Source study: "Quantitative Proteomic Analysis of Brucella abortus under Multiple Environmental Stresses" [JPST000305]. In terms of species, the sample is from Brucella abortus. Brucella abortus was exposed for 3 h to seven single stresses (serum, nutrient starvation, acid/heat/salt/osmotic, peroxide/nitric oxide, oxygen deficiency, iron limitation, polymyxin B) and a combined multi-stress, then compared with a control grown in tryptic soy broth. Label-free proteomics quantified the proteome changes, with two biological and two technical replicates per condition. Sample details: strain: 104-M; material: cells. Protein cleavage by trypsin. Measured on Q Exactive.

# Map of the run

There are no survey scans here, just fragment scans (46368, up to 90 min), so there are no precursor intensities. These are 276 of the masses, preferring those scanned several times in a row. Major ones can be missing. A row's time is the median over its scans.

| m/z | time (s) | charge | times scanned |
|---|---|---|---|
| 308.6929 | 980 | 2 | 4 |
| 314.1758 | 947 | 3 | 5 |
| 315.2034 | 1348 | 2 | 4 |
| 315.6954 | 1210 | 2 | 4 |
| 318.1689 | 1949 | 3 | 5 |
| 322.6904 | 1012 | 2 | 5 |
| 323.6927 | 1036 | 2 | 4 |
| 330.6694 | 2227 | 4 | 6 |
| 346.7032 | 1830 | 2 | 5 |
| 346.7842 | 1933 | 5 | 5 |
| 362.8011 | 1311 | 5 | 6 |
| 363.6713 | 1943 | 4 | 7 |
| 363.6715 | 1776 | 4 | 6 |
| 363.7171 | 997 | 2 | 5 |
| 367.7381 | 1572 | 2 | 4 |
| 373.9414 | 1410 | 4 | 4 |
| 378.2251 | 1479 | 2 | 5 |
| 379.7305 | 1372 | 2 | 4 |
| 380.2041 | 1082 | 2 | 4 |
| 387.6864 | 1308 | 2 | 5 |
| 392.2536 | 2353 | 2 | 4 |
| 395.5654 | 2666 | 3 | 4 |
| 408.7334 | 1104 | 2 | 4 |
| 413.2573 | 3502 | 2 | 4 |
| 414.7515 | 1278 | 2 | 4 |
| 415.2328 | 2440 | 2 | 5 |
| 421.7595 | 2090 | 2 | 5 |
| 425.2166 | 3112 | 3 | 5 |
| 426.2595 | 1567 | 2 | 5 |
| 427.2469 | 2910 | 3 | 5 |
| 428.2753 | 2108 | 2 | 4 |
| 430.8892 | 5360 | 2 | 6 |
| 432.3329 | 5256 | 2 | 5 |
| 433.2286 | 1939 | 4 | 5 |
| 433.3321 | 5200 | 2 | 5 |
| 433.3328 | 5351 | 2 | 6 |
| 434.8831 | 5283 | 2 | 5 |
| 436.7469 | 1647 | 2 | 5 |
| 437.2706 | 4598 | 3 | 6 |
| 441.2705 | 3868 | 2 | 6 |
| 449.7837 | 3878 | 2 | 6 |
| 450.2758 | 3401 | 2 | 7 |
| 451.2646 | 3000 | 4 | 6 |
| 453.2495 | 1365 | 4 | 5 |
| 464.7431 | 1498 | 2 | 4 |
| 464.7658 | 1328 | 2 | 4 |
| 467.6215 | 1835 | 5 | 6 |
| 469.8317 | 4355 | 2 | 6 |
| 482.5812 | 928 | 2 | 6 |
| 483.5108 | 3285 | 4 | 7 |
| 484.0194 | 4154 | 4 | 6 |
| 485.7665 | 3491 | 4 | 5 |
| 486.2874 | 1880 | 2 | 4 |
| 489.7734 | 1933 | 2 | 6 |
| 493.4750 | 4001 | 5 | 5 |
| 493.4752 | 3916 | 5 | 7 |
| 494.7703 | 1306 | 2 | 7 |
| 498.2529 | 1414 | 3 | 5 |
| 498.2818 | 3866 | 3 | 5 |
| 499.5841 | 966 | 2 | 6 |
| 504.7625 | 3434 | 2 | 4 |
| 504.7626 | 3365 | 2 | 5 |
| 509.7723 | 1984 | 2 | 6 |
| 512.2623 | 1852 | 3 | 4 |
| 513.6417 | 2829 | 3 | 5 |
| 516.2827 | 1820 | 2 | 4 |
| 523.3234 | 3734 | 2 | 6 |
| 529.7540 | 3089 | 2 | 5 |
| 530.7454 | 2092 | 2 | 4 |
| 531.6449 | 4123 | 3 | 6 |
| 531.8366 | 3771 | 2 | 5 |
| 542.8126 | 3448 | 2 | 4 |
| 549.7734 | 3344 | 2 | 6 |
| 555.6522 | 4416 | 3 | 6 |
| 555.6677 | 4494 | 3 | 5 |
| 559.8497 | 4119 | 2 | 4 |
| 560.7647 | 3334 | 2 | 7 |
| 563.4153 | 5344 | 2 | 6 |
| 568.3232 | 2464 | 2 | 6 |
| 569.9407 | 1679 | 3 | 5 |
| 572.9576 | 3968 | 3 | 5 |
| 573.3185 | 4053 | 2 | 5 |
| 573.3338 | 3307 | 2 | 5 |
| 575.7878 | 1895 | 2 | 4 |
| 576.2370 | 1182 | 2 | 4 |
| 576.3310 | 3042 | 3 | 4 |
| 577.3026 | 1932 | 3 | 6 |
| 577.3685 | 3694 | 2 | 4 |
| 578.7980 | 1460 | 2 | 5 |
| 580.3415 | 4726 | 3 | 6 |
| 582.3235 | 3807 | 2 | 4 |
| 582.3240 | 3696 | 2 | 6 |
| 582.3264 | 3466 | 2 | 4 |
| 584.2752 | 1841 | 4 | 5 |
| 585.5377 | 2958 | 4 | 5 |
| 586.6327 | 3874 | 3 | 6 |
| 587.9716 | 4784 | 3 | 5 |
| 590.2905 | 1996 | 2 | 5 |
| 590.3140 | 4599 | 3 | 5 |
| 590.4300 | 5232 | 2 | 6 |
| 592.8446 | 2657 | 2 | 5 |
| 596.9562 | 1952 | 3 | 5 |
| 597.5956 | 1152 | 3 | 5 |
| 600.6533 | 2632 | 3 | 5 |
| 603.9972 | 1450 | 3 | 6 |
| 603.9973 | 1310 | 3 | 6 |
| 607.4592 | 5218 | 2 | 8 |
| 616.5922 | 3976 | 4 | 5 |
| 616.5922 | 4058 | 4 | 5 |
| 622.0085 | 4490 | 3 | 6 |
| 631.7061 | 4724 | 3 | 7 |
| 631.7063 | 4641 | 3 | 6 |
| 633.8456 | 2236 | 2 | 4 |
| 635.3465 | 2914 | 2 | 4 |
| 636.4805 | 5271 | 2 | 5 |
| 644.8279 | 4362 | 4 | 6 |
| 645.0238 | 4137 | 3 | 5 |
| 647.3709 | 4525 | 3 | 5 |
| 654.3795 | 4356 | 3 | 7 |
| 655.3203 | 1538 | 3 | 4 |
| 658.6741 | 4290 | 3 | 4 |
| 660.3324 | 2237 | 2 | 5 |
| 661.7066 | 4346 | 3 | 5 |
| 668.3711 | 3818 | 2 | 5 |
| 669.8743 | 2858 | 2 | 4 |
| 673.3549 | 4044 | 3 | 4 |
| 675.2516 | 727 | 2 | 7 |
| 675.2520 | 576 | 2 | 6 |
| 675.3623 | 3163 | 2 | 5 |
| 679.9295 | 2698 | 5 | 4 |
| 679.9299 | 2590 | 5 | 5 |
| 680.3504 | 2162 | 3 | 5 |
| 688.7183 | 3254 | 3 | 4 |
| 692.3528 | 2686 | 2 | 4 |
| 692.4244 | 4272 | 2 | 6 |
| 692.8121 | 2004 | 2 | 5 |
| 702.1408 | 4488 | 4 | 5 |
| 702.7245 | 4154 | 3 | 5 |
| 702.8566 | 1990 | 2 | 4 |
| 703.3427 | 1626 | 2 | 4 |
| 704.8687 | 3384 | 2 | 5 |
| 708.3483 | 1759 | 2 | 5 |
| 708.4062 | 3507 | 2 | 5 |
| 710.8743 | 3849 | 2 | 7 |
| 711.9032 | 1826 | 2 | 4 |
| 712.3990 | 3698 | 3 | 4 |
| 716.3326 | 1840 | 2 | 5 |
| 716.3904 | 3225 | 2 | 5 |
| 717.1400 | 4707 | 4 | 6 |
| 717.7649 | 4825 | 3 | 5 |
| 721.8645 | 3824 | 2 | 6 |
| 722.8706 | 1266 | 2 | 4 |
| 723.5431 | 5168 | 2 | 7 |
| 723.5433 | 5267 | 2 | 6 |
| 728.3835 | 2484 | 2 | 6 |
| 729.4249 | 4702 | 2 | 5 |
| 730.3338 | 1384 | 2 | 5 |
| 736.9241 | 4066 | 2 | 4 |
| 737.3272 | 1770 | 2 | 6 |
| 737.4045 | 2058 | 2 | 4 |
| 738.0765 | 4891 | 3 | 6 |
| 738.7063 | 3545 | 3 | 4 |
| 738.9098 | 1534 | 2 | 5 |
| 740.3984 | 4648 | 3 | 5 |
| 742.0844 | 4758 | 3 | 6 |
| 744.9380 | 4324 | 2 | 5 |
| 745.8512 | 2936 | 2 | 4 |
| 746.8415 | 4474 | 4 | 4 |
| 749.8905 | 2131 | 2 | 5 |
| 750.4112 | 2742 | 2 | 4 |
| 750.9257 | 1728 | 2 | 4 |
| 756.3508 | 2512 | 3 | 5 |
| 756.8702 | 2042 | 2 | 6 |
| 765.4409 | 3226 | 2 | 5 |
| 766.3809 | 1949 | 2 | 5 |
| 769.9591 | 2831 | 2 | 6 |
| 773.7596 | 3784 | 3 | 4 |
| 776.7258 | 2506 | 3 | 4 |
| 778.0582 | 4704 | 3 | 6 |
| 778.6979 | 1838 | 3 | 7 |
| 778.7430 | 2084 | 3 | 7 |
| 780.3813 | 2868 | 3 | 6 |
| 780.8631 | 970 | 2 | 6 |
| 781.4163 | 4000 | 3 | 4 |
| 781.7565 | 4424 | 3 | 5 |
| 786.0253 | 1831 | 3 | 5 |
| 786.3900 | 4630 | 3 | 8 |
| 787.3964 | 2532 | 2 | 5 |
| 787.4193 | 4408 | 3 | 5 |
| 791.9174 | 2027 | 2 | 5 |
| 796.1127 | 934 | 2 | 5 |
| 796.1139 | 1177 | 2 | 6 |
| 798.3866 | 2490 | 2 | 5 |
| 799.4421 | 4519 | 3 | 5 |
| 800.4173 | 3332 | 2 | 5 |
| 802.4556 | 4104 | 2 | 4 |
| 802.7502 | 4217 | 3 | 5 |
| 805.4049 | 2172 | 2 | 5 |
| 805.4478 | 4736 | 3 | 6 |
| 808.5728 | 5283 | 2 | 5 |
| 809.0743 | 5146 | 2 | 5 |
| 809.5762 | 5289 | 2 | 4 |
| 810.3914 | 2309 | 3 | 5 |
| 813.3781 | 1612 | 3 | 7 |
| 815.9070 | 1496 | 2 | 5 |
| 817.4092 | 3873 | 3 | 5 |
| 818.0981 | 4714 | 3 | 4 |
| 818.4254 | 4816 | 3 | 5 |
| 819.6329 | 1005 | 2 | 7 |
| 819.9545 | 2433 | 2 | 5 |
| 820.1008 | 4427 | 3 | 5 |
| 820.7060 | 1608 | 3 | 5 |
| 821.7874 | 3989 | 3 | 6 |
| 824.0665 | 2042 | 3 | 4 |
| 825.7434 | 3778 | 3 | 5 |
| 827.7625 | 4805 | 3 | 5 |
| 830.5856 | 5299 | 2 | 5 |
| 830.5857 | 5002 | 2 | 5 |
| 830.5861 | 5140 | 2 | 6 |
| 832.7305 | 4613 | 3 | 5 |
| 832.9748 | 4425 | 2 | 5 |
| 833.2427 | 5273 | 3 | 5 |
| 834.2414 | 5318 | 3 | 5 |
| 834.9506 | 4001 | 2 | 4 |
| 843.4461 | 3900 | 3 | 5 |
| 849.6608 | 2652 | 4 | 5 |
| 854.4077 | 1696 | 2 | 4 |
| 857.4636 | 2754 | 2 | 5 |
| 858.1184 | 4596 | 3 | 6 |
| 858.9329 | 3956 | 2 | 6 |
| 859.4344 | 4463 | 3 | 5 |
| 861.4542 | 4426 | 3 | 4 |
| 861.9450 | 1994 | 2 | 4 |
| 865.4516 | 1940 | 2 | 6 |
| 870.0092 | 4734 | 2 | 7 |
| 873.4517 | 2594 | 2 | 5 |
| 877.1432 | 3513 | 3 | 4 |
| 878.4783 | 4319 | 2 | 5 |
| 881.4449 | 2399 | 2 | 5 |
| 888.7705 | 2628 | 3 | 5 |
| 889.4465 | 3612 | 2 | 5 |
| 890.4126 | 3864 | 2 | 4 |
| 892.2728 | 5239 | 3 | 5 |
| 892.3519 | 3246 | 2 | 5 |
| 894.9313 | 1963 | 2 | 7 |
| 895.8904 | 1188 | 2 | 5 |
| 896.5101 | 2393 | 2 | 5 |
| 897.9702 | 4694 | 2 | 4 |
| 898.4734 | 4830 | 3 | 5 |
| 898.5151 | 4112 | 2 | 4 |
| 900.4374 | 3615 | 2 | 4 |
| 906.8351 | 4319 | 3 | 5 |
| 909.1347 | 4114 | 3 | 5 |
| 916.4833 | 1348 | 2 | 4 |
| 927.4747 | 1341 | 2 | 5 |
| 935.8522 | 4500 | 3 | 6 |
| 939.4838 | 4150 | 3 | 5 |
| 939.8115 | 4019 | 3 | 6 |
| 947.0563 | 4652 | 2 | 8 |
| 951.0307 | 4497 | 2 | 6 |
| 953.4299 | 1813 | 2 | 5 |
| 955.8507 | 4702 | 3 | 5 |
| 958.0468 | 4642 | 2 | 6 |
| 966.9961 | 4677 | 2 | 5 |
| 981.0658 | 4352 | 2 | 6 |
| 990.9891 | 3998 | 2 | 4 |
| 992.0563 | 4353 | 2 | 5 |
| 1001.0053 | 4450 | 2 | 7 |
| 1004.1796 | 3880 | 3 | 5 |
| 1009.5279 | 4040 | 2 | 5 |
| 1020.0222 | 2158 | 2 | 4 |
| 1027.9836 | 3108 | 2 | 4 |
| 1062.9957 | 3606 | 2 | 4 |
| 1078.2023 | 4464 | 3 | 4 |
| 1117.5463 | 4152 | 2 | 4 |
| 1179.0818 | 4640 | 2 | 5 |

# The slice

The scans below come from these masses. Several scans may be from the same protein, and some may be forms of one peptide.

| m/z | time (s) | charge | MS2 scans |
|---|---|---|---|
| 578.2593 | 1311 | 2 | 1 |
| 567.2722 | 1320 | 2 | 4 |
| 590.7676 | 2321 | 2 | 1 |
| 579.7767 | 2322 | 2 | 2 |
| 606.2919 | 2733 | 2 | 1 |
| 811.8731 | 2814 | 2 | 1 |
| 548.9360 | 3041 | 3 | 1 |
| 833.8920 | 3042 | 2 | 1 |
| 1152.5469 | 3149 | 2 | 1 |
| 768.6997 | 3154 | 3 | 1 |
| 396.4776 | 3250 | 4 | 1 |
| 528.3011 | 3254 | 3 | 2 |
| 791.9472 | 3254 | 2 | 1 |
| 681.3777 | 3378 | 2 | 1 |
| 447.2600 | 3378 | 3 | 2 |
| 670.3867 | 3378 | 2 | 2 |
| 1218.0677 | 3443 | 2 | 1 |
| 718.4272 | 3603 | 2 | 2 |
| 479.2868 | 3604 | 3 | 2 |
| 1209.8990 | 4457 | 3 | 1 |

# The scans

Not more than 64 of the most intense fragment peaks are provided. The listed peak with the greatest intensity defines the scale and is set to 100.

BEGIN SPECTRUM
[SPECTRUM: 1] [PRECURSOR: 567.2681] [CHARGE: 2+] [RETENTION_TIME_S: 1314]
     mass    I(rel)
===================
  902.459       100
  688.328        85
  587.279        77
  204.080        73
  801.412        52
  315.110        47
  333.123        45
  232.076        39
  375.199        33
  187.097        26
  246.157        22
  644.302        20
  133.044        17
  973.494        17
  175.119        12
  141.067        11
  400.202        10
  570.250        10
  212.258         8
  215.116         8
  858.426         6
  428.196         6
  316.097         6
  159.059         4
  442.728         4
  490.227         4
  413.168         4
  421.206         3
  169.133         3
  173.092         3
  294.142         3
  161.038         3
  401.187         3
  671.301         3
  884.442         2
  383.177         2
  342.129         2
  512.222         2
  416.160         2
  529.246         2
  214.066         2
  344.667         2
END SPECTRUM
Candidates:
1. C(+57.02)ATITPDEAR 99%
Source protein: Isocitrate dehydrogenase [NADP] (BruAb1_1204, Q57CU2)
What each peak is:
y1+: 175.12
y2+: 246.16
y3+: 375.20
y4+: 490.23
y5+: 587.28
y5++: 294.14
y6+: 688.33
y6++: 344.67
y7+: 801.41
y8+: 902.46
y9+: 973.49
b2+: 232.08
b3+: 333.12
b6+: 644.30
y5-NH3+: 570.25
y6-NH3+: 671.30
y8-H2O+: 884.44
y8-H2O++: 442.73
b2-H2O+: 214.07
b3-H2O+: 315.11
b4-H2O+: 428.20
b5-H2O+: 529.25
a1+: 133.04
a2+: 204.08
internal-AT: 173.09
internal-PDE: 342.13
internal-PDEA: 413.17

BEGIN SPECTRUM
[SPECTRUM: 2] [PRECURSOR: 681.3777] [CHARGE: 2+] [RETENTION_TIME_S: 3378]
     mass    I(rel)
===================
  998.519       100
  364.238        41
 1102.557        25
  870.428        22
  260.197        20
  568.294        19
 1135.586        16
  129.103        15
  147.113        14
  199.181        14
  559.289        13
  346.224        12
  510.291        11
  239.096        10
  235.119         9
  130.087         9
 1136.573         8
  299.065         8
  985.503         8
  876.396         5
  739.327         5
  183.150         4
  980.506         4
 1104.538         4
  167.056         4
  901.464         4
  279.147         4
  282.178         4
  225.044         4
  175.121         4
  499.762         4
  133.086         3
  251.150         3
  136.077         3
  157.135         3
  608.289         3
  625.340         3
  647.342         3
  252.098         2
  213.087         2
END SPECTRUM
Candidates:
1. LIHPYLDIDLK with a sodium ion in place of a proton (+21.982 Da) (unlocalised) 90%
Source protein: Isocitrate dehydrogenase [NADP] (BruAb1_1204, Q57CU2)
What each peak is:
y1+: 147.11
y2+: 260.20
y4+: 510.29
y7+: 901.46
y8+: 998.52
y8++: 499.76
y9+: 1135.59
y9++: 568.29
b3+: 364.24
b9+: 1102.56
y1-H2O+: 129.10
y1-NH3+: 130.09
y5-NH3+: 608.29
y8-H2O+: 980.51
y9-H2O++: 559.29
b3-H2O+: 346.22
a2+: 199.18
internal-HP: 235.12
internal-IH: 251.15
internal-PYLDID(+21.98): 739.33
immonium Y: 136.08

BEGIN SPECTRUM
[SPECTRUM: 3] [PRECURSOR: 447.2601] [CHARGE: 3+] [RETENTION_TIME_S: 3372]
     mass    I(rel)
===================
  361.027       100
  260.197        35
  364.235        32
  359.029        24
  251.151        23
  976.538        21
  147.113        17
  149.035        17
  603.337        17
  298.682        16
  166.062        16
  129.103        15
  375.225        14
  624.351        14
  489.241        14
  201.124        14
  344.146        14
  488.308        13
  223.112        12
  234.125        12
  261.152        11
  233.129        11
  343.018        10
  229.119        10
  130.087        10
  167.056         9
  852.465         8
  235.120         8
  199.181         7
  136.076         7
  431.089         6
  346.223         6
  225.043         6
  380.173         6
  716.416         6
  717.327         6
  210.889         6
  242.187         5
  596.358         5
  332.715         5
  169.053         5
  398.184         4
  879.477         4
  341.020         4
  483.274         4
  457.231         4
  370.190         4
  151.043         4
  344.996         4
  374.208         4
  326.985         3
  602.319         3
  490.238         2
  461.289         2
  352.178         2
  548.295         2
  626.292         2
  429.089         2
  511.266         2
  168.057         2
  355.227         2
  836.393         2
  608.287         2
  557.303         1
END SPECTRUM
Relative to scan 2, the neutral mass is about 21.98 Da lighter. Recurring here: scan 2's b3+, y1+ and y2+. Shifted by that mass, divided by the ion's charge: that scan's y4+ to 488.31, y7+ to 879.48, y8+ to 976.54, y9++ to 557.30.
Candidates:
1. LIHPYLDIDLK 99%
Source protein: Isocitrate dehydrogenase [NADP] (BruAb1_1204, Q57CU2)
What each peak is:
y1+: 147.11
y2+: 260.20
y3+: 375.23
y4+: 488.31
y5+: 603.34
y6+: 716.42
y7+: 879.48
y8+: 976.54
y9++: 557.30
b3+: 364.24
b4+: 461.29
b5+: 624.35
b7+: 852.47
b8++: 483.27
y1-H2O+: 129.10
y1-NH3+: 130.09
y2-H2O+: 242.19
y9-H2O++: 548.30
b3-H2O+: 346.22
a2+: 199.18
a5+: 596.36
internal-DID: 344.15
internal-PYL: 374.21
internal-HPY: 398.18
internal-LDID: 457.23
internal-IHPY: 511.27
internal-PYLDI: 602.32
immonium Y: 136.08

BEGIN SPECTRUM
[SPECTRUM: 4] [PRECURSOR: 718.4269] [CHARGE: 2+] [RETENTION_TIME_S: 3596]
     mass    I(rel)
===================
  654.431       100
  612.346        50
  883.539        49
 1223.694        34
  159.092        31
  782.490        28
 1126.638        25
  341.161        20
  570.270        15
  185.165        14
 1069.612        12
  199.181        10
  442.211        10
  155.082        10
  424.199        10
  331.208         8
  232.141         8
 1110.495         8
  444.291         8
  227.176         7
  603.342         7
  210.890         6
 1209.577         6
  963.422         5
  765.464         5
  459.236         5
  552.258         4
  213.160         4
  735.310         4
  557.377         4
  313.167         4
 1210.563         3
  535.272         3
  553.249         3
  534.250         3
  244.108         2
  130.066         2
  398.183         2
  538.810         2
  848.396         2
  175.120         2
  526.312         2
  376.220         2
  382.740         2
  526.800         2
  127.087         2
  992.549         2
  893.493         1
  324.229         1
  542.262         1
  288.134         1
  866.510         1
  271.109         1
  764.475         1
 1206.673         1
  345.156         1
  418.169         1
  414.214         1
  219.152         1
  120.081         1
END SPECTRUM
Candidates:
1. LVPGWTQPIIVGR 99%
Source protein: Isocitrate dehydrogenase [NADP] (BruAb1_1204, Q57CU2)
What each peak is:
y1+: 175.12
y2+: 232.14
y3+: 331.21
y4+: 444.29
y5+: 557.38
y6+: 654.43
y7+: 782.49
y8+: 883.54
y9+: 1069.61
y10+: 1126.64
y11+: 1223.69
y11++: 612.35
b2+: 213.16
b9+: 992.55
y7-NH3+: 765.46
y8-NH3+: 866.51
y9-H2O++: 526.31
y9-NH3++: 526.80
y11-NH3+: 1206.67
y11-H2O++: 603.34
a2+: 185.17
internal-PG-CO: 127.09
internal-PG: 155.08
internal-GW: 244.11
internal-WT: 288.13
internal-PII: 324.23
internal-PGW: 341.16
internal-GWT: 345.16
internal-PGWT: 442.21
internal-PGWTQ: 570.27
immonium W: 159.09
Likely interfering peptide: LIVFDIDEDTGAK/2 at m/z 718.37, with b2+ 227.18, y4+ 376.22, y8+ 848.40, y9+ 963.42, y10+ 1110.50

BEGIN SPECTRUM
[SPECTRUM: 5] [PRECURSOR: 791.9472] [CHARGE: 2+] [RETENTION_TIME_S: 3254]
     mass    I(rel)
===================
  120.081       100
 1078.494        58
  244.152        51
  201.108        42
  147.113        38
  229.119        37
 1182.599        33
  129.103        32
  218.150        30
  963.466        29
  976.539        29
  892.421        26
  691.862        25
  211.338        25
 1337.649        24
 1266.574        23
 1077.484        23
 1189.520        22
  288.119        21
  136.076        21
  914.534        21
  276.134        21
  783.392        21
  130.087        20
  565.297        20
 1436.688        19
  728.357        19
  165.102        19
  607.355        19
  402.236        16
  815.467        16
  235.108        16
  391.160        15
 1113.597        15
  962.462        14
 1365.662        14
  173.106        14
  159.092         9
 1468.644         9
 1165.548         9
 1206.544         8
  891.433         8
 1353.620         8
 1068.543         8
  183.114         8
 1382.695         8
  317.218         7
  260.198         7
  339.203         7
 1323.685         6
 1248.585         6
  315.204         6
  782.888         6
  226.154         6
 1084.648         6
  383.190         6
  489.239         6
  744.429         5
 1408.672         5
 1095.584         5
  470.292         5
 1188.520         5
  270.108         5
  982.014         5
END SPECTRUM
Against scan 3, this peptide measures about 243.12 Da heavier. Shared peaks include scan 3's y1+, y2+ and y8+. Shifted by that mass: that scan's b3+ to 607.36 (b5+ here), b7+ to 1095.58 (b9+ here).
Candidates:
1. DKLIHPYLDIDLK 80%
2. DLKIHPYLDIDLK 10%
Two adjacent residues could be the other way round.
Source protein: Isocitrate dehydrogenase [NADP] (BruAb1_1204, Q57CU2), if the peptide is right
What each peak is (best match):
y1+: 147.11
y2+: 260.20
y8+: 976.54
y9+: 1113.60
b4+: 470.29
b5+: 607.36
b9+: 1095.58
b11+: 1323.69
y1-H2O+: 129.10
y1-NH3+: 130.09
b3-H2O+: 339.20
immonium Y: 136.08
Likely interfering peptide: IDFQDAYYYSAPK/2 at m/z 790.87, with b2+ 229.12, y3+ 315.20, y4+ 402.24, y5+ 565.30, y6+ 728.36, y8+ 962.46, y9+ 1077.48

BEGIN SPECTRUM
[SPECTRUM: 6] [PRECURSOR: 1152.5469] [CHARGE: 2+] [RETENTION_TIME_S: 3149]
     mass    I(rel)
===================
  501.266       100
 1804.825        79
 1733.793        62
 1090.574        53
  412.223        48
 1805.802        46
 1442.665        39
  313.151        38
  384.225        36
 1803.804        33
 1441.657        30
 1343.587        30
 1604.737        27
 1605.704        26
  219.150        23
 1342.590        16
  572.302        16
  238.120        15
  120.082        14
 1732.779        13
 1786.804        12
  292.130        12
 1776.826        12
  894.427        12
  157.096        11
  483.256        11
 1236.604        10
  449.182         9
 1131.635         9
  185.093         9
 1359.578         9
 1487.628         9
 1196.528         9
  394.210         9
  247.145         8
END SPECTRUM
Candidates:
1. FVGEDGQTIEHEVYQAPSAGVA 90%
Source protein: Isocitrate dehydrogenase [NADP] (BruAb1_1204, Q57CU2)
What each peak is:
y6+: 501.27
y7+: 572.30
b2+: 247.15
b12+: 1342.59
b13+: 1441.66
b15+: 1732.78
b16+: 1803.80
y6-H2O+: 483.26
b11-NH3+: 1196.53
b16-NH3+: 1786.80
a2+: 219.15
internal-PSAG: 313.15
immonium F: 120.08
b13+ M+1: 1442.67

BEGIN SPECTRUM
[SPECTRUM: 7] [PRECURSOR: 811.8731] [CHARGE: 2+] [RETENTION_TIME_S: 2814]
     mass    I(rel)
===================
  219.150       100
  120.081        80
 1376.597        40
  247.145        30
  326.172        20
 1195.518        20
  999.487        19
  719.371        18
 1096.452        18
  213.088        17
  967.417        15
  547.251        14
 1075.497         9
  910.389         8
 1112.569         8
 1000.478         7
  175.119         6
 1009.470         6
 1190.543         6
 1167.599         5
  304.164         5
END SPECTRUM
Candidates:
1. FVGEDGQTIEHEVY 90%
Source protein: Isocitrate dehydrogenase [NADP] (BruAb1_1204, Q57CU2)
What each peak is:
y4+: 547.25
y9+: 1075.50
y10+: 1190.54
y12+: 1376.60
b2+: 247.15
b3+: 304.16
y8-H2O+: 1000.48
b11-H2O+: 1195.52
a2+: 219.15
immonium F: 120.08

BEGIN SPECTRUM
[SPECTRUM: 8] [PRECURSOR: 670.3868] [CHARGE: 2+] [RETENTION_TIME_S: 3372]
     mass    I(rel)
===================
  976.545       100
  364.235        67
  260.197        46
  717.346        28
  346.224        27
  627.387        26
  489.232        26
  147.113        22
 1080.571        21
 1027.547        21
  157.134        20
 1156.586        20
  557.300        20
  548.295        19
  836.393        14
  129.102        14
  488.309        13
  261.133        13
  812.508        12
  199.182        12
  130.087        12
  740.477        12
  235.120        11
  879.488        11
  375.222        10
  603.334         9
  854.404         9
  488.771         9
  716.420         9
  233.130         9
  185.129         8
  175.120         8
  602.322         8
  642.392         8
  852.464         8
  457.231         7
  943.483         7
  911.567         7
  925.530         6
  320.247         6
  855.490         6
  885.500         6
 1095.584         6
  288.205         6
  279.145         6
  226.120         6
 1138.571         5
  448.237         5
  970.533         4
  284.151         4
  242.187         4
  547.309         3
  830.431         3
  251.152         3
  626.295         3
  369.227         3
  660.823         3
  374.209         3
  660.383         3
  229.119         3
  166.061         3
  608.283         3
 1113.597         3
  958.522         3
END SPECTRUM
The same neutral mass as scan 3, in a different charge state and at about the same time. Shared peaks include that scan's y2+, y3+, y4+, y5+, y6+, y7+, y8+ and y9++.
Candidates:
1. LIHPYLDIDLK 99%
Source protein: Isocitrate dehydrogenase [NADP] (BruAb1_1204, Q57CU2)
What each peak is:
y1+: 147.11
y2+: 260.20
y3+: 375.22
y4+: 488.31
y5+: 603.33
y6+: 716.42
y7+: 879.49
y8+: 976.55
y8++: 488.77
y9+: 1113.60
y9++: 557.30
b3+: 364.24
b7+: 852.46
b9+: 1080.57
y1-H2O+: 129.10
y1-NH3+: 130.09
y2-H2O+: 242.19
y8-H2O+: 958.52
y9-H2O+: 1095.58
y9-H2O++: 548.30
b3-H2O+: 346.22
a2+: 199.18
internal-LD: 229.12
internal-HP: 235.12
internal-IH: 251.15
internal-PYL: 374.21
internal-LDID: 457.23
internal-PYLD: 489.23
internal-PYLDI: 602.32
internal-PYLDID: 717.35

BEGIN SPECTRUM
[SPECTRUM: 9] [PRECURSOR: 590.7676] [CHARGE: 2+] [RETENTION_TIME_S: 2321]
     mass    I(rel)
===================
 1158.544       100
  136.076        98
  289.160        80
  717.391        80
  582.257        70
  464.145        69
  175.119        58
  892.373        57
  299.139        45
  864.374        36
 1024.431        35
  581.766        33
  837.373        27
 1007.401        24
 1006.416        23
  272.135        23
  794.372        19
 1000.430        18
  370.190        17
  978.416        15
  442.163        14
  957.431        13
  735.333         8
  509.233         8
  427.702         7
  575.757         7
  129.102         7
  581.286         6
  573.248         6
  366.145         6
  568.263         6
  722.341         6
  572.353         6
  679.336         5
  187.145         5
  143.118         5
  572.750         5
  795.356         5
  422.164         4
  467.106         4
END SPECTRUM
Candidates:
1. YYDLSVENR, carrying a sodium ion in place of a proton (+21.982 Da) at an undetermined site 90%
Source protein: Isocitrate dehydrogenase [NADP] (BruAb1_1204, Q57CU2)
What each peak is:
y1+: 175.12
y2+: 289.16
y6+: 717.39
y7++: 427.70
y8++: 509.23
b3+: 464.15
b7+: 892.37
b8+: 1006.42
y2-NH3+: 272.14
y7-NH3+: 837.37
y8-NH3+: 1000.43
a2+: 299.14
a7+: 864.37
a8+: 978.42
p-H2O++: 581.77
p-NH3++: 582.26
immonium Y: 136.08

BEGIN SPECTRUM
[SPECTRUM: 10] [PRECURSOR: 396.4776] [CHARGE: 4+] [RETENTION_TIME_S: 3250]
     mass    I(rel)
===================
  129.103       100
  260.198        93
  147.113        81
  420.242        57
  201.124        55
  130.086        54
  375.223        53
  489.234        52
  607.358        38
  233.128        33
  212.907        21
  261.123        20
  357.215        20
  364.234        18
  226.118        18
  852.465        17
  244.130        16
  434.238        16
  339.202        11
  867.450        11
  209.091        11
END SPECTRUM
Relative to scan 8, the neutral mass is about 243.12 Da heavier. Recurring here: scan 8's y1+, y2+ and y3+. Moved by the same mass: scan 8's b3+ to 607.36 (b5+ here).
Candidates:
1. DKLIHPYLDIDLK 99%
Source protein: Isocitrate dehydrogenase [NADP] (BruAb1_1204, Q57CU2)
What each peak is:
y1+: 147.11
y2+: 260.20
y3+: 375.22
b2+: 244.13
b3+: 357.22
b5+: 607.36
b7++: 434.24
y1-H2O+: 129.10
y1-NH3+: 130.09
b2-H2O+: 226.12
b3-H2O+: 339.20
internal-PY-CO: 233.13
internal-PY: 261.12
internal-LIH: 364.23
internal-PYLD: 489.23

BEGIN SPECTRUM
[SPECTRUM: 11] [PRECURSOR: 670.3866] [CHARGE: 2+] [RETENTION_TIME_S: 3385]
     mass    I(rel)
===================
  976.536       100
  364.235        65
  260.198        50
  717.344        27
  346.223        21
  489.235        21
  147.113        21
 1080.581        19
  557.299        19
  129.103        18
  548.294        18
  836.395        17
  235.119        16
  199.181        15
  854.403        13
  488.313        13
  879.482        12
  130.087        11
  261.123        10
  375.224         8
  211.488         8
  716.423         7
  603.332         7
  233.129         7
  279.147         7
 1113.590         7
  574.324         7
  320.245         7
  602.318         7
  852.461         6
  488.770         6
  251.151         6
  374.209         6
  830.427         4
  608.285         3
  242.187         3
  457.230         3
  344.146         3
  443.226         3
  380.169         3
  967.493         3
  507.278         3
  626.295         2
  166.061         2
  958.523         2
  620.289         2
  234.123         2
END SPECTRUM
The same neutral mass as scan 3, at another charge and at about the same time. Recurring here: that scan's y2+, y3+, y4+, y5+, y6+, y7+, y8+ and y9++.
Candidates:
1. LIHPYLDIDLK 99%
Source protein: Isocitrate dehydrogenase [NADP] (BruAb1_1204, Q57CU2)
What each peak is:
y1+: 147.11
y2+: 260.20
y3+: 375.22
y4+: 488.31
y5+: 603.33
y6+: 716.42
y7+: 879.48
y8+: 976.54
y8++: 488.77
y9+: 1113.59
y9++: 557.30
b3+: 364.24
b7+: 852.46
b9+: 1080.58
y1-H2O+: 129.10
y1-NH3+: 130.09
y2-H2O+: 242.19
y8-H2O+: 958.52
y9-H2O++: 548.29
b3-H2O+: 346.22
a2+: 199.18
internal-PY-CO: 233.13
internal-HP: 235.12
internal-IH: 251.15
internal-PY: 261.12
internal-DID: 344.15
internal-PYL: 374.21
internal-LDID: 457.23
internal-PYLD: 489.24
internal-PYLDI: 602.32
internal-PYLDID: 717.34

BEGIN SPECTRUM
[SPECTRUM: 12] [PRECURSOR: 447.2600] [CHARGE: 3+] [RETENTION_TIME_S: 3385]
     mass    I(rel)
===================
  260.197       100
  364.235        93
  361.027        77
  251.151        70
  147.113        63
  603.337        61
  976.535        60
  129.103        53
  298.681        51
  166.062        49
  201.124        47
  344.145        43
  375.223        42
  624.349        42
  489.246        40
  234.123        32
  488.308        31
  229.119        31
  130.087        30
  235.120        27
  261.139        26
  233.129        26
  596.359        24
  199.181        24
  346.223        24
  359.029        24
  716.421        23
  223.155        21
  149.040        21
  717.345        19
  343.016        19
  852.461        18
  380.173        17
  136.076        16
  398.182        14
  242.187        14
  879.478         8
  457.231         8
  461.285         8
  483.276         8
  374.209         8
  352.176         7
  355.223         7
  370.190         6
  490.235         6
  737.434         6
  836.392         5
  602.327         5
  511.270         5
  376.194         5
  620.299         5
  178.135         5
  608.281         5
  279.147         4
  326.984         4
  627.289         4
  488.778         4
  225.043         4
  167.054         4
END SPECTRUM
Same precursor as scan 3 and at about the same time. Recurring here: that scan's y1+, y2+, y3+, y4+, y5+, y6+, y7+ and y8+.
Candidates:
1. LIHPYLDIDLK 95%
2. LHIPYLDIDLK 5%
Two adjacent residues could be the other way round.
Source protein: Isocitrate dehydrogenase [NADP] (BruAb1_1204, Q57CU2)
What each peak is (best match):
y1+: 147.11
y2+: 260.20
y3+: 375.22
y4+: 488.31
y5+: 603.34
y6+: 716.42
y7+: 879.48
y8+: 976.54
y8++: 488.78
b3+: 364.24
b4+: 461.29
b5+: 624.35
b6+: 737.43
b7+: 852.46
b8++: 483.28
y1-H2O+: 129.10
y1-NH3+: 130.09
y2-H2O+: 242.19
b3-H2O+: 346.22
a2+: 199.18
a5+: 596.36
internal-LD-CO: 201.12
internal-IH-CO: 223.16
internal-LD: 229.12
internal-HP: 235.12
internal-IH: 251.15
internal-DID: 344.15
internal-PYL: 374.21
internal-HPY: 398.18
internal-LDID: 457.23
internal-IHPY: 511.27
internal-PYLDID: 717.35
immonium Y: 136.08

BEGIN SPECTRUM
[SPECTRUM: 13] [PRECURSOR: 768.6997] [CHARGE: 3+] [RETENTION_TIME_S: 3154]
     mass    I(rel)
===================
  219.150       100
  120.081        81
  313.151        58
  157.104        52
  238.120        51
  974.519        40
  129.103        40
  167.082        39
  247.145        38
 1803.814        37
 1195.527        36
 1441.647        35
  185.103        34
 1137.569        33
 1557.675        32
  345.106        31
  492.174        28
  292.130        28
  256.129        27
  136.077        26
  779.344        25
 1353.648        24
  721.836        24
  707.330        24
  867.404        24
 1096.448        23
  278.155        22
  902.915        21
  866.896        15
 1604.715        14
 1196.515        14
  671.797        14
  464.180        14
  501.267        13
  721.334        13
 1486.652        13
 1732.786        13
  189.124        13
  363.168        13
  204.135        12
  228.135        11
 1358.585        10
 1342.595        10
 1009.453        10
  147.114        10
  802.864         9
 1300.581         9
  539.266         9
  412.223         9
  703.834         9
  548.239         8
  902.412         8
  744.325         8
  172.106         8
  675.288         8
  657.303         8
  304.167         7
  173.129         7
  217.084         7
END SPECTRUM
The same neutral mass as scan 6, at another charge and at about the same time. Recurring here: scan 6's b2+, b12+, b13+, b15+, b16+ and y6+.
Candidates:
1. FVGEDGQTIEHEVYQAPSAGVA 90%
Source protein: Isocitrate dehydrogenase [NADP] (BruAb1_1204, Q57CU2)
What each peak is:
y2+: 189.12
y6+: 501.27
b2+: 247.15
b3+: 304.17
b5+: 548.24
b12+: 1342.60
b12++: 671.80
b13+: 1441.65
b13++: 721.33
b14+: 1604.72
b14++: 802.86
b15+: 1732.79
b15++: 866.90
b16+: 1803.81
b16++: 902.41
y3-H2O+: 228.14
b11-H2O+: 1195.53
b11-NH3+: 1196.52
a2+: 219.15
internal-APS-H2O: 238.12
internal-APS: 256.13
internal-PSAG: 313.15
internal-YQA: 363.17
internal-PSAGV: 412.22
immonium F: 120.08
immonium Y: 136.08
b15++ M+1: 867.40

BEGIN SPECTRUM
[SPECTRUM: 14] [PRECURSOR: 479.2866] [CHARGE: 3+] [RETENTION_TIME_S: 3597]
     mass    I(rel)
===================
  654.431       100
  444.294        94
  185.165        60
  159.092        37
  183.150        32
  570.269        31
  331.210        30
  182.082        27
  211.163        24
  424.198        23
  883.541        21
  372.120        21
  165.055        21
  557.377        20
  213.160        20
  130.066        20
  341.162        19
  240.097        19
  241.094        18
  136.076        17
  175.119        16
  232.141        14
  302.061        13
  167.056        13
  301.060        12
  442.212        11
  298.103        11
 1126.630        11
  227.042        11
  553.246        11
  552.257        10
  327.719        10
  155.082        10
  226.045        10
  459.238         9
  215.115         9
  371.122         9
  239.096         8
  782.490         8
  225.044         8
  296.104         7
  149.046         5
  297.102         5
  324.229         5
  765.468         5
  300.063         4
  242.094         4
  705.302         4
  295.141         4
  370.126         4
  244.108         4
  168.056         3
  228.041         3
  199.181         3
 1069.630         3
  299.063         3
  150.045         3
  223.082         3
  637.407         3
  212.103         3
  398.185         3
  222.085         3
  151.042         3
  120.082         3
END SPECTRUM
The same neutral mass as scan 4, at another charge and at about the same time. Recurring here: scan 4's y2+, y3+, y4+, y5+, y6+, y7+, y8+ and y10+.
Candidates:
1. LVPGWTQPIIVGR 99%
Source protein: Isocitrate dehydrogenase [NADP] (BruAb1_1204, Q57CU2)
What each peak is:
y1+: 175.12
y2+: 232.14
y3+: 331.21
y4+: 444.29
y5+: 557.38
y6+: 654.43
y6++: 327.72
y7+: 782.49
y8+: 883.54
y10+: 1126.63
b2+: 213.16
y2-NH3+: 215.12
y6-NH3+: 637.41
y7-NH3+: 765.47
a2+: 185.17
internal-PG: 155.08
internal-GW: 244.11
internal-PII: 324.23
internal-PGW: 341.16
internal-PGWT: 442.21
internal-PGWTQ: 570.27
immonium W: 159.09

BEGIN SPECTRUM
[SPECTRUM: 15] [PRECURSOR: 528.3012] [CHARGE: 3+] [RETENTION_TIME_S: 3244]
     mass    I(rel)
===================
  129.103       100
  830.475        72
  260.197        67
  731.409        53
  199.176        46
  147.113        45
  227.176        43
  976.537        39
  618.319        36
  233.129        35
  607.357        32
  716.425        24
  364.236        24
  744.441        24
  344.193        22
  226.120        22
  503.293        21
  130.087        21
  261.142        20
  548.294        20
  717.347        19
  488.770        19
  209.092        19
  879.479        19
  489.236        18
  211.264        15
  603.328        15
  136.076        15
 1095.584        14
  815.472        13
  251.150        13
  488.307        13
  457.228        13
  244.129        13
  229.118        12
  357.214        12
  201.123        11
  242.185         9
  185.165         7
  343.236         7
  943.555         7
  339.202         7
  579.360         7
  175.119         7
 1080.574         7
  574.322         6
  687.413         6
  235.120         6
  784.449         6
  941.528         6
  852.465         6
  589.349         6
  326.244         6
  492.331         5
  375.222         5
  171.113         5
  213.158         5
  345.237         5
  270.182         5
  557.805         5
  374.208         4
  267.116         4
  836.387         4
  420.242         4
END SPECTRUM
The same neutral mass as scan 10, at another charge and at about the same time. Recurring here: scan 10's b2+, b3+, b5+, y1+, y2+ and y3+.
Candidates:
1. DKLIHPYLDIDLK 99%
Source protein: Isocitrate dehydrogenase [NADP] (BruAb1_1204, Q57CU2)
What each peak is:
y1+: 147.11
y2+: 260.20
y3+: 375.22
y4+: 488.31
y5+: 603.33
y6+: 716.43
y7+: 879.48
y8+: 976.54
y8++: 488.77
b2+: 244.13
b3+: 357.21
b5+: 607.36
b9+: 1095.58
b9++: 548.29
y1-H2O+: 129.10
y1-NH3+: 130.09
y2-H2O+: 242.19
b2-H2O+: 226.12
b3-H2O+: 339.20
b5-H2O+: 589.35
b6-NH3++: 344.19
a5+: 579.36
internal-LIH: 364.24
internal-PYL: 374.21
internal-LDID: 457.23
internal-PYLD: 489.24
internal-KLIH: 492.33
internal-PYLDID: 717.35
immonium Y: 136.08
Likely interfering peptide: LLVLDSAGLR/2 at m/z 528.83, with y1+ 175.12, b2+ 227.18, b3+ 326.24, y5+ 503.29, y6+ 618.32, y7+ 731.41, y8+ 830.48, y9+ 943.56

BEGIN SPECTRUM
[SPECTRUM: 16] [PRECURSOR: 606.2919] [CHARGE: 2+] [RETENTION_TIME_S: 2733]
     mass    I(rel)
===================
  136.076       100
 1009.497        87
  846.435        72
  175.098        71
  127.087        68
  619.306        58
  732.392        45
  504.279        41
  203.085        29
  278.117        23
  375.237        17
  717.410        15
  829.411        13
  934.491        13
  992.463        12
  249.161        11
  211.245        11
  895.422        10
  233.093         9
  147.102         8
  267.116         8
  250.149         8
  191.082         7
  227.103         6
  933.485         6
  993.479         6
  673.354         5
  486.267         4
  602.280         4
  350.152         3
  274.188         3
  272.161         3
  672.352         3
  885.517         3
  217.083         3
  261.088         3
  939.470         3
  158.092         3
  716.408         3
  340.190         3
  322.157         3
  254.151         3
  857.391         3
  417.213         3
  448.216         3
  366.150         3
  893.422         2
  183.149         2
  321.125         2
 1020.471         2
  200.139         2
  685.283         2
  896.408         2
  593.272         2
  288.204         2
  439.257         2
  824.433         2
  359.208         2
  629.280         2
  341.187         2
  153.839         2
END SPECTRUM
Candidates:
1. AMYNLDESIR 99%
Source protein: Isocitrate dehydrogenase [NADP] (BruAb1_1204, Q57CU2)
What each peak is:
y2+: 288.20
y3+: 375.24
y4+: 504.28
y5+: 619.31
y6+: 732.39
y7+: 846.44
y8+: 1009.50
b2+: 203.09
b3+: 366.15
b5+: 593.27
y1-NH3+: 158.09
y4-H2O+: 486.27
y5-NH3+: 602.28
y7-NH3+: 829.41
y8-NH3+: 992.46
internal-ES: 217.08
immonium Y: 136.08

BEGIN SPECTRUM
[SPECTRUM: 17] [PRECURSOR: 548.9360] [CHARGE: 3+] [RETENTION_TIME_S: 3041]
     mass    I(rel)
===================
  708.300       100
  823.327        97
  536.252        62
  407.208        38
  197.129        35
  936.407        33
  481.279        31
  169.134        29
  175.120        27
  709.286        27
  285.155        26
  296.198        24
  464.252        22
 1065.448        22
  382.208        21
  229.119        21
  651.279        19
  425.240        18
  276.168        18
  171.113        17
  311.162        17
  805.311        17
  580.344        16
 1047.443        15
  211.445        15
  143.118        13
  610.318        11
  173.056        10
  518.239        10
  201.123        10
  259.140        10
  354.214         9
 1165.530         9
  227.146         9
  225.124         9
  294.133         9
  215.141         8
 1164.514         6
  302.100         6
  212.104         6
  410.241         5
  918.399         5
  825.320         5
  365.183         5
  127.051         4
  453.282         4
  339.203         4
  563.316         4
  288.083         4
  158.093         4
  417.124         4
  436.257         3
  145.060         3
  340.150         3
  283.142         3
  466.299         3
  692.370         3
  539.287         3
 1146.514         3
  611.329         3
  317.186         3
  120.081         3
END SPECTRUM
Candidates:
1. VANPVVELDGDEMTR 99%
Source protein: Isocitrate dehydrogenase [NADP] (BruAb1_1204, Q57CU2)
What each peak is:
y1+: 175.12
y2+: 276.17
y3+: 407.21
y4+: 536.25
y5+: 651.28
y6+: 708.30
y7+: 823.33
y8+: 936.41
y9+: 1065.45
y10+: 1164.51
b2+: 171.11
b3+: 285.16
b4+: 382.21
b5+: 481.28
b6+: 580.34
y1-NH3+: 158.09
y2-NH3+: 259.14
y4-H2O+: 518.24
y7-H2O+: 805.31
y8-H2O+: 918.40
y9-H2O+: 1047.44
y10-H2O+: 1146.51
b4-NH3+: 365.18
b5-NH3+: 464.25
b6-NH3+: 563.32
b7-NH3+: 692.37
a2+: 143.12
a4+: 354.21
a5+: 453.28
internal-DG-CO: 145.06
internal-PV-CO: 169.13
internal-DG: 173.06
internal-PV: 197.13
internal-VE-CO: 201.12
internal-NP: 212.10
internal-VE: 229.12
internal-ANP: 283.14
internal-DGD: 288.08
internal-PVV: 296.20
internal-GDE: 302.10
internal-NPVV: 410.24
internal-DGDE: 417.12
internal-PVVE: 425.24

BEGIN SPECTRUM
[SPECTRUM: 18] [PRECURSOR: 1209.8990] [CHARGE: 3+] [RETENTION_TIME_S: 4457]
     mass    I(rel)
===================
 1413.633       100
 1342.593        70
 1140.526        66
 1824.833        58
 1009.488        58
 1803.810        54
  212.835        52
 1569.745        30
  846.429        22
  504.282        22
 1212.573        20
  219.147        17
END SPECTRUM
Relative to scan 6, the neutral mass is about 1323.60 Da heavier. Recurring here: scan 6's b12+ and b16+. Shifted by that mass: that scan's y6+ to 1824.83 (y17+ here).
Candidates:
1. FVGEDGQTIEHEVYQAPSAGVAMAMYNLDESIR 90%
Source protein: Isocitrate dehydrogenase [NADP] (BruAb1_1204, Q57CU2)
What each peak is:
y4+: 504.28
y7+: 846.43
y8+: 1009.49
y9+: 1140.53
y12+: 1413.63
y14+: 1569.75
y17+: 1824.83
b12+: 1342.59
b16+: 1803.81
a2+: 219.15

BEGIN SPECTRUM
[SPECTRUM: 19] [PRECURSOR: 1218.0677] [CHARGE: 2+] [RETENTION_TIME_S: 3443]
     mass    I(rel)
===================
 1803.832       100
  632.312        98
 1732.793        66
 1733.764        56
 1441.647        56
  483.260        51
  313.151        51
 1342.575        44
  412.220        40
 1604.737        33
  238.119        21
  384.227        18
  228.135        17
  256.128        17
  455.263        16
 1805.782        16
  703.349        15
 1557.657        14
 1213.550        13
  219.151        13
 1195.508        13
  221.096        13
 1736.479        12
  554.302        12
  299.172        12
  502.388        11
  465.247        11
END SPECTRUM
Compared with scan 6, this peptide measures about 131.04 Da heavier. Shared peaks include scan 6's b13+, b15+ and b16+. Shifted by that mass: scan 6's y6+ to 632.31 (y7+ here), y7+ to 703.35 (y8+ here).
Candidates:
1. FVGEDGQTIEHEVYQAPSAGVAM 90%
Source protein: Isocitrate dehydrogenase [NADP] (BruAb1_1204, Q57CU2)
What each peak is:
y2+: 221.10
y7+: 632.31
y8+: 703.35
b11+: 1213.55
b13+: 1441.65
b14+: 1604.74
b15+: 1732.79
b16+: 1803.83
a2+: 219.15
internal-AGV: 228.14
internal-AGVA: 299.17
internal-PSAG: 313.15
internal-PSAGV: 412.22
internal-PSAGVA: 483.26

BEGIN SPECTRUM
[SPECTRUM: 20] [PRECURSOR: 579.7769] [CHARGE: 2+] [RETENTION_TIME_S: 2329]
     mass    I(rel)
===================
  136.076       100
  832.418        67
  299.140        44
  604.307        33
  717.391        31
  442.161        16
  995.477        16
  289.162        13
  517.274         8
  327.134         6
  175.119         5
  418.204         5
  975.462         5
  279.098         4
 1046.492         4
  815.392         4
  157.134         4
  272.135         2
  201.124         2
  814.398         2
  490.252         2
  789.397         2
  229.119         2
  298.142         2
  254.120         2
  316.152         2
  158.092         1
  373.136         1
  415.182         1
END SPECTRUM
Relative to scan 9, the neutral mass is about 21.98 Da lighter. Shared peaks include scan 9's y1+, y2+ and y6+. Moved by the same mass: scan 9's b3+ to 442.16.
Candidates:
1. YYDLSVENR 99%
Source protein: Isocitrate dehydrogenase [NADP] (BruAb1_1204, Q57CU2)
What each peak is:
y1+: 175.12
y2+: 289.16
y3+: 418.20
y4+: 517.27
y5+: 604.31
y6+: 717.39
y7+: 832.42
y8+: 995.48
b2+: 327.13
b3+: 442.16
y1-NH3+: 158.09
y2-NH3+: 272.14
y7-NH3+: 815.39
a2+: 299.14
internal-LS: 201.12
internal-DL: 229.12
internal-YD: 279.10
internal-DLS-H2O: 298.14
internal-DLS: 316.15
immonium Y: 136.08

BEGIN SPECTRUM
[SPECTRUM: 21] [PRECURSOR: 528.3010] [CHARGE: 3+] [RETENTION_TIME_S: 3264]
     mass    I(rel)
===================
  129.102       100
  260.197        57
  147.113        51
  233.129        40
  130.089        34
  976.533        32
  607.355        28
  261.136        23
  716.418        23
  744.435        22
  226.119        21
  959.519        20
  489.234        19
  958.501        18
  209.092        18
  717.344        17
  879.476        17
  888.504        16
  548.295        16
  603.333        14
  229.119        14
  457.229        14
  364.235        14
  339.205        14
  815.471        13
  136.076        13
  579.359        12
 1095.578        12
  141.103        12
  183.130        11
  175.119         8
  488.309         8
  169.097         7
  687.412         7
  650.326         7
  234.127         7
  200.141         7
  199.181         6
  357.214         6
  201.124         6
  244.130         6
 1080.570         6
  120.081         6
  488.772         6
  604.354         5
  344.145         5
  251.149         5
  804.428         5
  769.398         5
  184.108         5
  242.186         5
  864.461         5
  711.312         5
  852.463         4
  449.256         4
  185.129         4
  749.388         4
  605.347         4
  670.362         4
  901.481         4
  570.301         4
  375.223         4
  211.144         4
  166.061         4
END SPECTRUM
Same neutral mass as scan 10, in a different charge state and at about the same time. The peaks in common include scan 10's b2+, b3+, b5+, y1+, y2+ and y3+.
Candidates:
1. DKLIHPYLDIDLK 99%
Source protein: Isocitrate dehydrogenase [NADP] (BruAb1_1204, Q57CU2)
What each peak is:
y1+: 147.11
y2+: 260.20
y3+: 375.22
y4+: 488.31
y5+: 603.33
y6+: 716.42
y7+: 879.48
y8+: 976.53
y8++: 488.77
b2+: 244.13
b3+: 357.21
b5+: 607.36
b9+: 1095.58
b9++: 548.30
y1-H2O+: 129.10
y2-H2O+: 242.19
y8-NH3+: 959.52
b2-H2O+: 226.12
b3-H2O+: 339.21
a5+: 579.36
internal-DID: 344.15
internal-LIH: 364.24
internal-LDID: 457.23
internal-PYLD: 489.23
internal-PYLDID: 717.34
immonium Y: 136.08

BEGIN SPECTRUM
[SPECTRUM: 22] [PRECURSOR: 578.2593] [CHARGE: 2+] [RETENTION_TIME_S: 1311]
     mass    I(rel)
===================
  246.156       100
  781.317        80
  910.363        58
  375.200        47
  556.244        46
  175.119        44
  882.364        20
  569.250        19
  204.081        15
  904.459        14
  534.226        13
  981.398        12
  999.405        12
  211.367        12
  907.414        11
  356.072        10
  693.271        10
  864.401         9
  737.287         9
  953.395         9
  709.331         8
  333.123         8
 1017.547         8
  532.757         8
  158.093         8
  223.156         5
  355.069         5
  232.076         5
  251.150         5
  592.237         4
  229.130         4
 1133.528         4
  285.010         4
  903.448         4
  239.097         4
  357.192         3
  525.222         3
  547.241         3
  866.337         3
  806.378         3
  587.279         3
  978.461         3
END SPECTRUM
Against scan 1, this peptide measures about 21.98 Da heavier. Shared peaks include that scan's b2+, b3+, y1+, y2+ and y3+.
Candidates:
1. C(+57.02)ATITPDEAR + a sodium ion in place of a proton (+21.982 Da) (site open) 85%
2. something else 15%
Source protein: Isocitrate dehydrogenase [NADP] (BruAb1_1204, Q57CU2)
What each peak is:
y1+: 175.12
y2+: 246.16
y3+: 375.20
b2+: 232.08
b3+: 333.12
b7+: 781.32
b8+: 910.36
b9+: 981.40
y1-NH3+: 158.09
y2-NH3+: 229.13
y3-H2O+: 357.19
y5-NH3+: 592.24
y8-NH3+: 907.41
y9-NH3+: 978.46
a2+: 204.08
a8+: 882.36
p-H2O++: 569.25

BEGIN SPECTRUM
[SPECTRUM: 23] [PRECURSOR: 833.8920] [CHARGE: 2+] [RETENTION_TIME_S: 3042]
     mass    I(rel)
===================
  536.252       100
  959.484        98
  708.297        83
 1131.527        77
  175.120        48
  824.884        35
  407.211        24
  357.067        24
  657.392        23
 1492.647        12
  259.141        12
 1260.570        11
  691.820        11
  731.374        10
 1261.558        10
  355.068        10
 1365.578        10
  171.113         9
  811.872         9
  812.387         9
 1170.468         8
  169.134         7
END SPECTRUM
Relative to scan 17, the neutral mass is about 21.98 Da heavier. Shared peaks include scan 17's b2+, y1+, y3+, y4+ and y6+.
Candidates:
1. VANPVVELDGDEMTR, carrying a sodium ion in place of a proton (+21.982 Da) at an undetermined site 90%
Source protein: Isocitrate dehydrogenase [NADP] (BruAb1_1204, Q57CU2)
What each peak is:
y1+: 175.12
y3+: 407.21
y4+: 536.25
y6+: 708.30
y12++: 691.82
b2+: 171.11
b7+: 731.37
b9+: 959.48
b11+: 1131.53
b12+: 1260.57
b14+: 1492.65
y2-NH3+: 259.14
y12-NH3+: 1365.58
p-H2O++: 824.88

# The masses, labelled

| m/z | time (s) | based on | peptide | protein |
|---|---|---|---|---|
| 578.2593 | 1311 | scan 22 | C(+57.02)ATITPDEAR with a sodium ion in place of a proton (+21.982 Da); the site is not settled | Isocitrate dehydrogenase [NADP] (Q57CU2) |
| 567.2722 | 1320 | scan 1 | C(+57.02)ATITPDEAR | Isocitrate dehydrogenase [NADP] (Q57CU2) |
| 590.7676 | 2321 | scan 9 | YYDLSVENR with a sodium ion in place of a proton (+21.982 Da) (unlocalised) | Isocitrate dehydrogenase [NADP] (Q57CU2) |
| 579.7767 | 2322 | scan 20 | YYDLSVENR | Isocitrate dehydrogenase [NADP] (Q57CU2) |
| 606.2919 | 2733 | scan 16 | AMYNLDESIR | Isocitrate dehydrogenase [NADP] (Q57CU2) |
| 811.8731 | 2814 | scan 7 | FVGEDGQTIEHEVY | Isocitrate dehydrogenase [NADP] (Q57CU2) |
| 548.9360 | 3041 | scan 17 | VANPVVELDGDEMTR | Isocitrate dehydrogenase [NADP] (Q57CU2) |
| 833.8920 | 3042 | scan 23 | VANPVVELDGDEMTR plus a sodium ion in place of a proton (+21.982 Da), site not determined | Isocitrate dehydrogenase [NADP] (Q57CU2) |
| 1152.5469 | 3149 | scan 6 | FVGEDGQTIEHEVYQAPSAGVA | Isocitrate dehydrogenase [NADP] (Q57CU2) |
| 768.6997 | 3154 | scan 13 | FVGEDGQTIEHEVYQAPSAGVA | Isocitrate dehydrogenase [NADP] (Q57CU2) |
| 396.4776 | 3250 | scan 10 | DKLIHPYLDIDLK | Isocitrate dehydrogenase [NADP] (Q57CU2) |
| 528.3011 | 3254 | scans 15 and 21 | DKLIHPYLDIDLK | Isocitrate dehydrogenase [NADP] (Q57CU2) |
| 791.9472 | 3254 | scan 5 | DKLIHPYLDIDLK (uncertain) | Isocitrate dehydrogenase [NADP] (Q57CU2), if the peptide is right |
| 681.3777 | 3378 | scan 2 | LIHPYLDIDLK plus a sodium ion in place of a proton (+21.982 Da), site not determined | Isocitrate dehydrogenase [NADP] (Q57CU2) |
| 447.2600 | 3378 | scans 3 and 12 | LIHPYLDIDLK | Isocitrate dehydrogenase [NADP] (Q57CU2) |
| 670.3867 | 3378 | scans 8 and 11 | LIHPYLDIDLK | Isocitrate dehydrogenase [NADP] (Q57CU2) |
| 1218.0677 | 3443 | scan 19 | FVGEDGQTIEHEVYQAPSAGVAM | Isocitrate dehydrogenase [NADP] (Q57CU2) |
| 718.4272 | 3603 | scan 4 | LVPGWTQPIIVGR | Isocitrate dehydrogenase [NADP] (Q57CU2) |
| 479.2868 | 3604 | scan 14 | LVPGWTQPIIVGR | Isocitrate dehydrogenase [NADP] (Q57CU2) |
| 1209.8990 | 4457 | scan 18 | FVGEDGQTIEHEVYQAPSAGVAMAMYNLDESIR | Isocitrate dehydrogenase [NADP] (Q57CU2) |

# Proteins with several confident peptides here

- Scans 1, 2, 3, 4, 6, 7, 8, 9, 10, 11, 12, 13, 14, 15, 16, 17, 18, 19, 20, 21, 22 and 23: 11 peptides of Isocitrate dehydrogenase [NADP] (BruAb1_1204, Q57CU2). These scans cover residues 6-20, 28-49, 73-82, 120-132 and 156-188 of its 404 residues. Scan 5 may belong here too.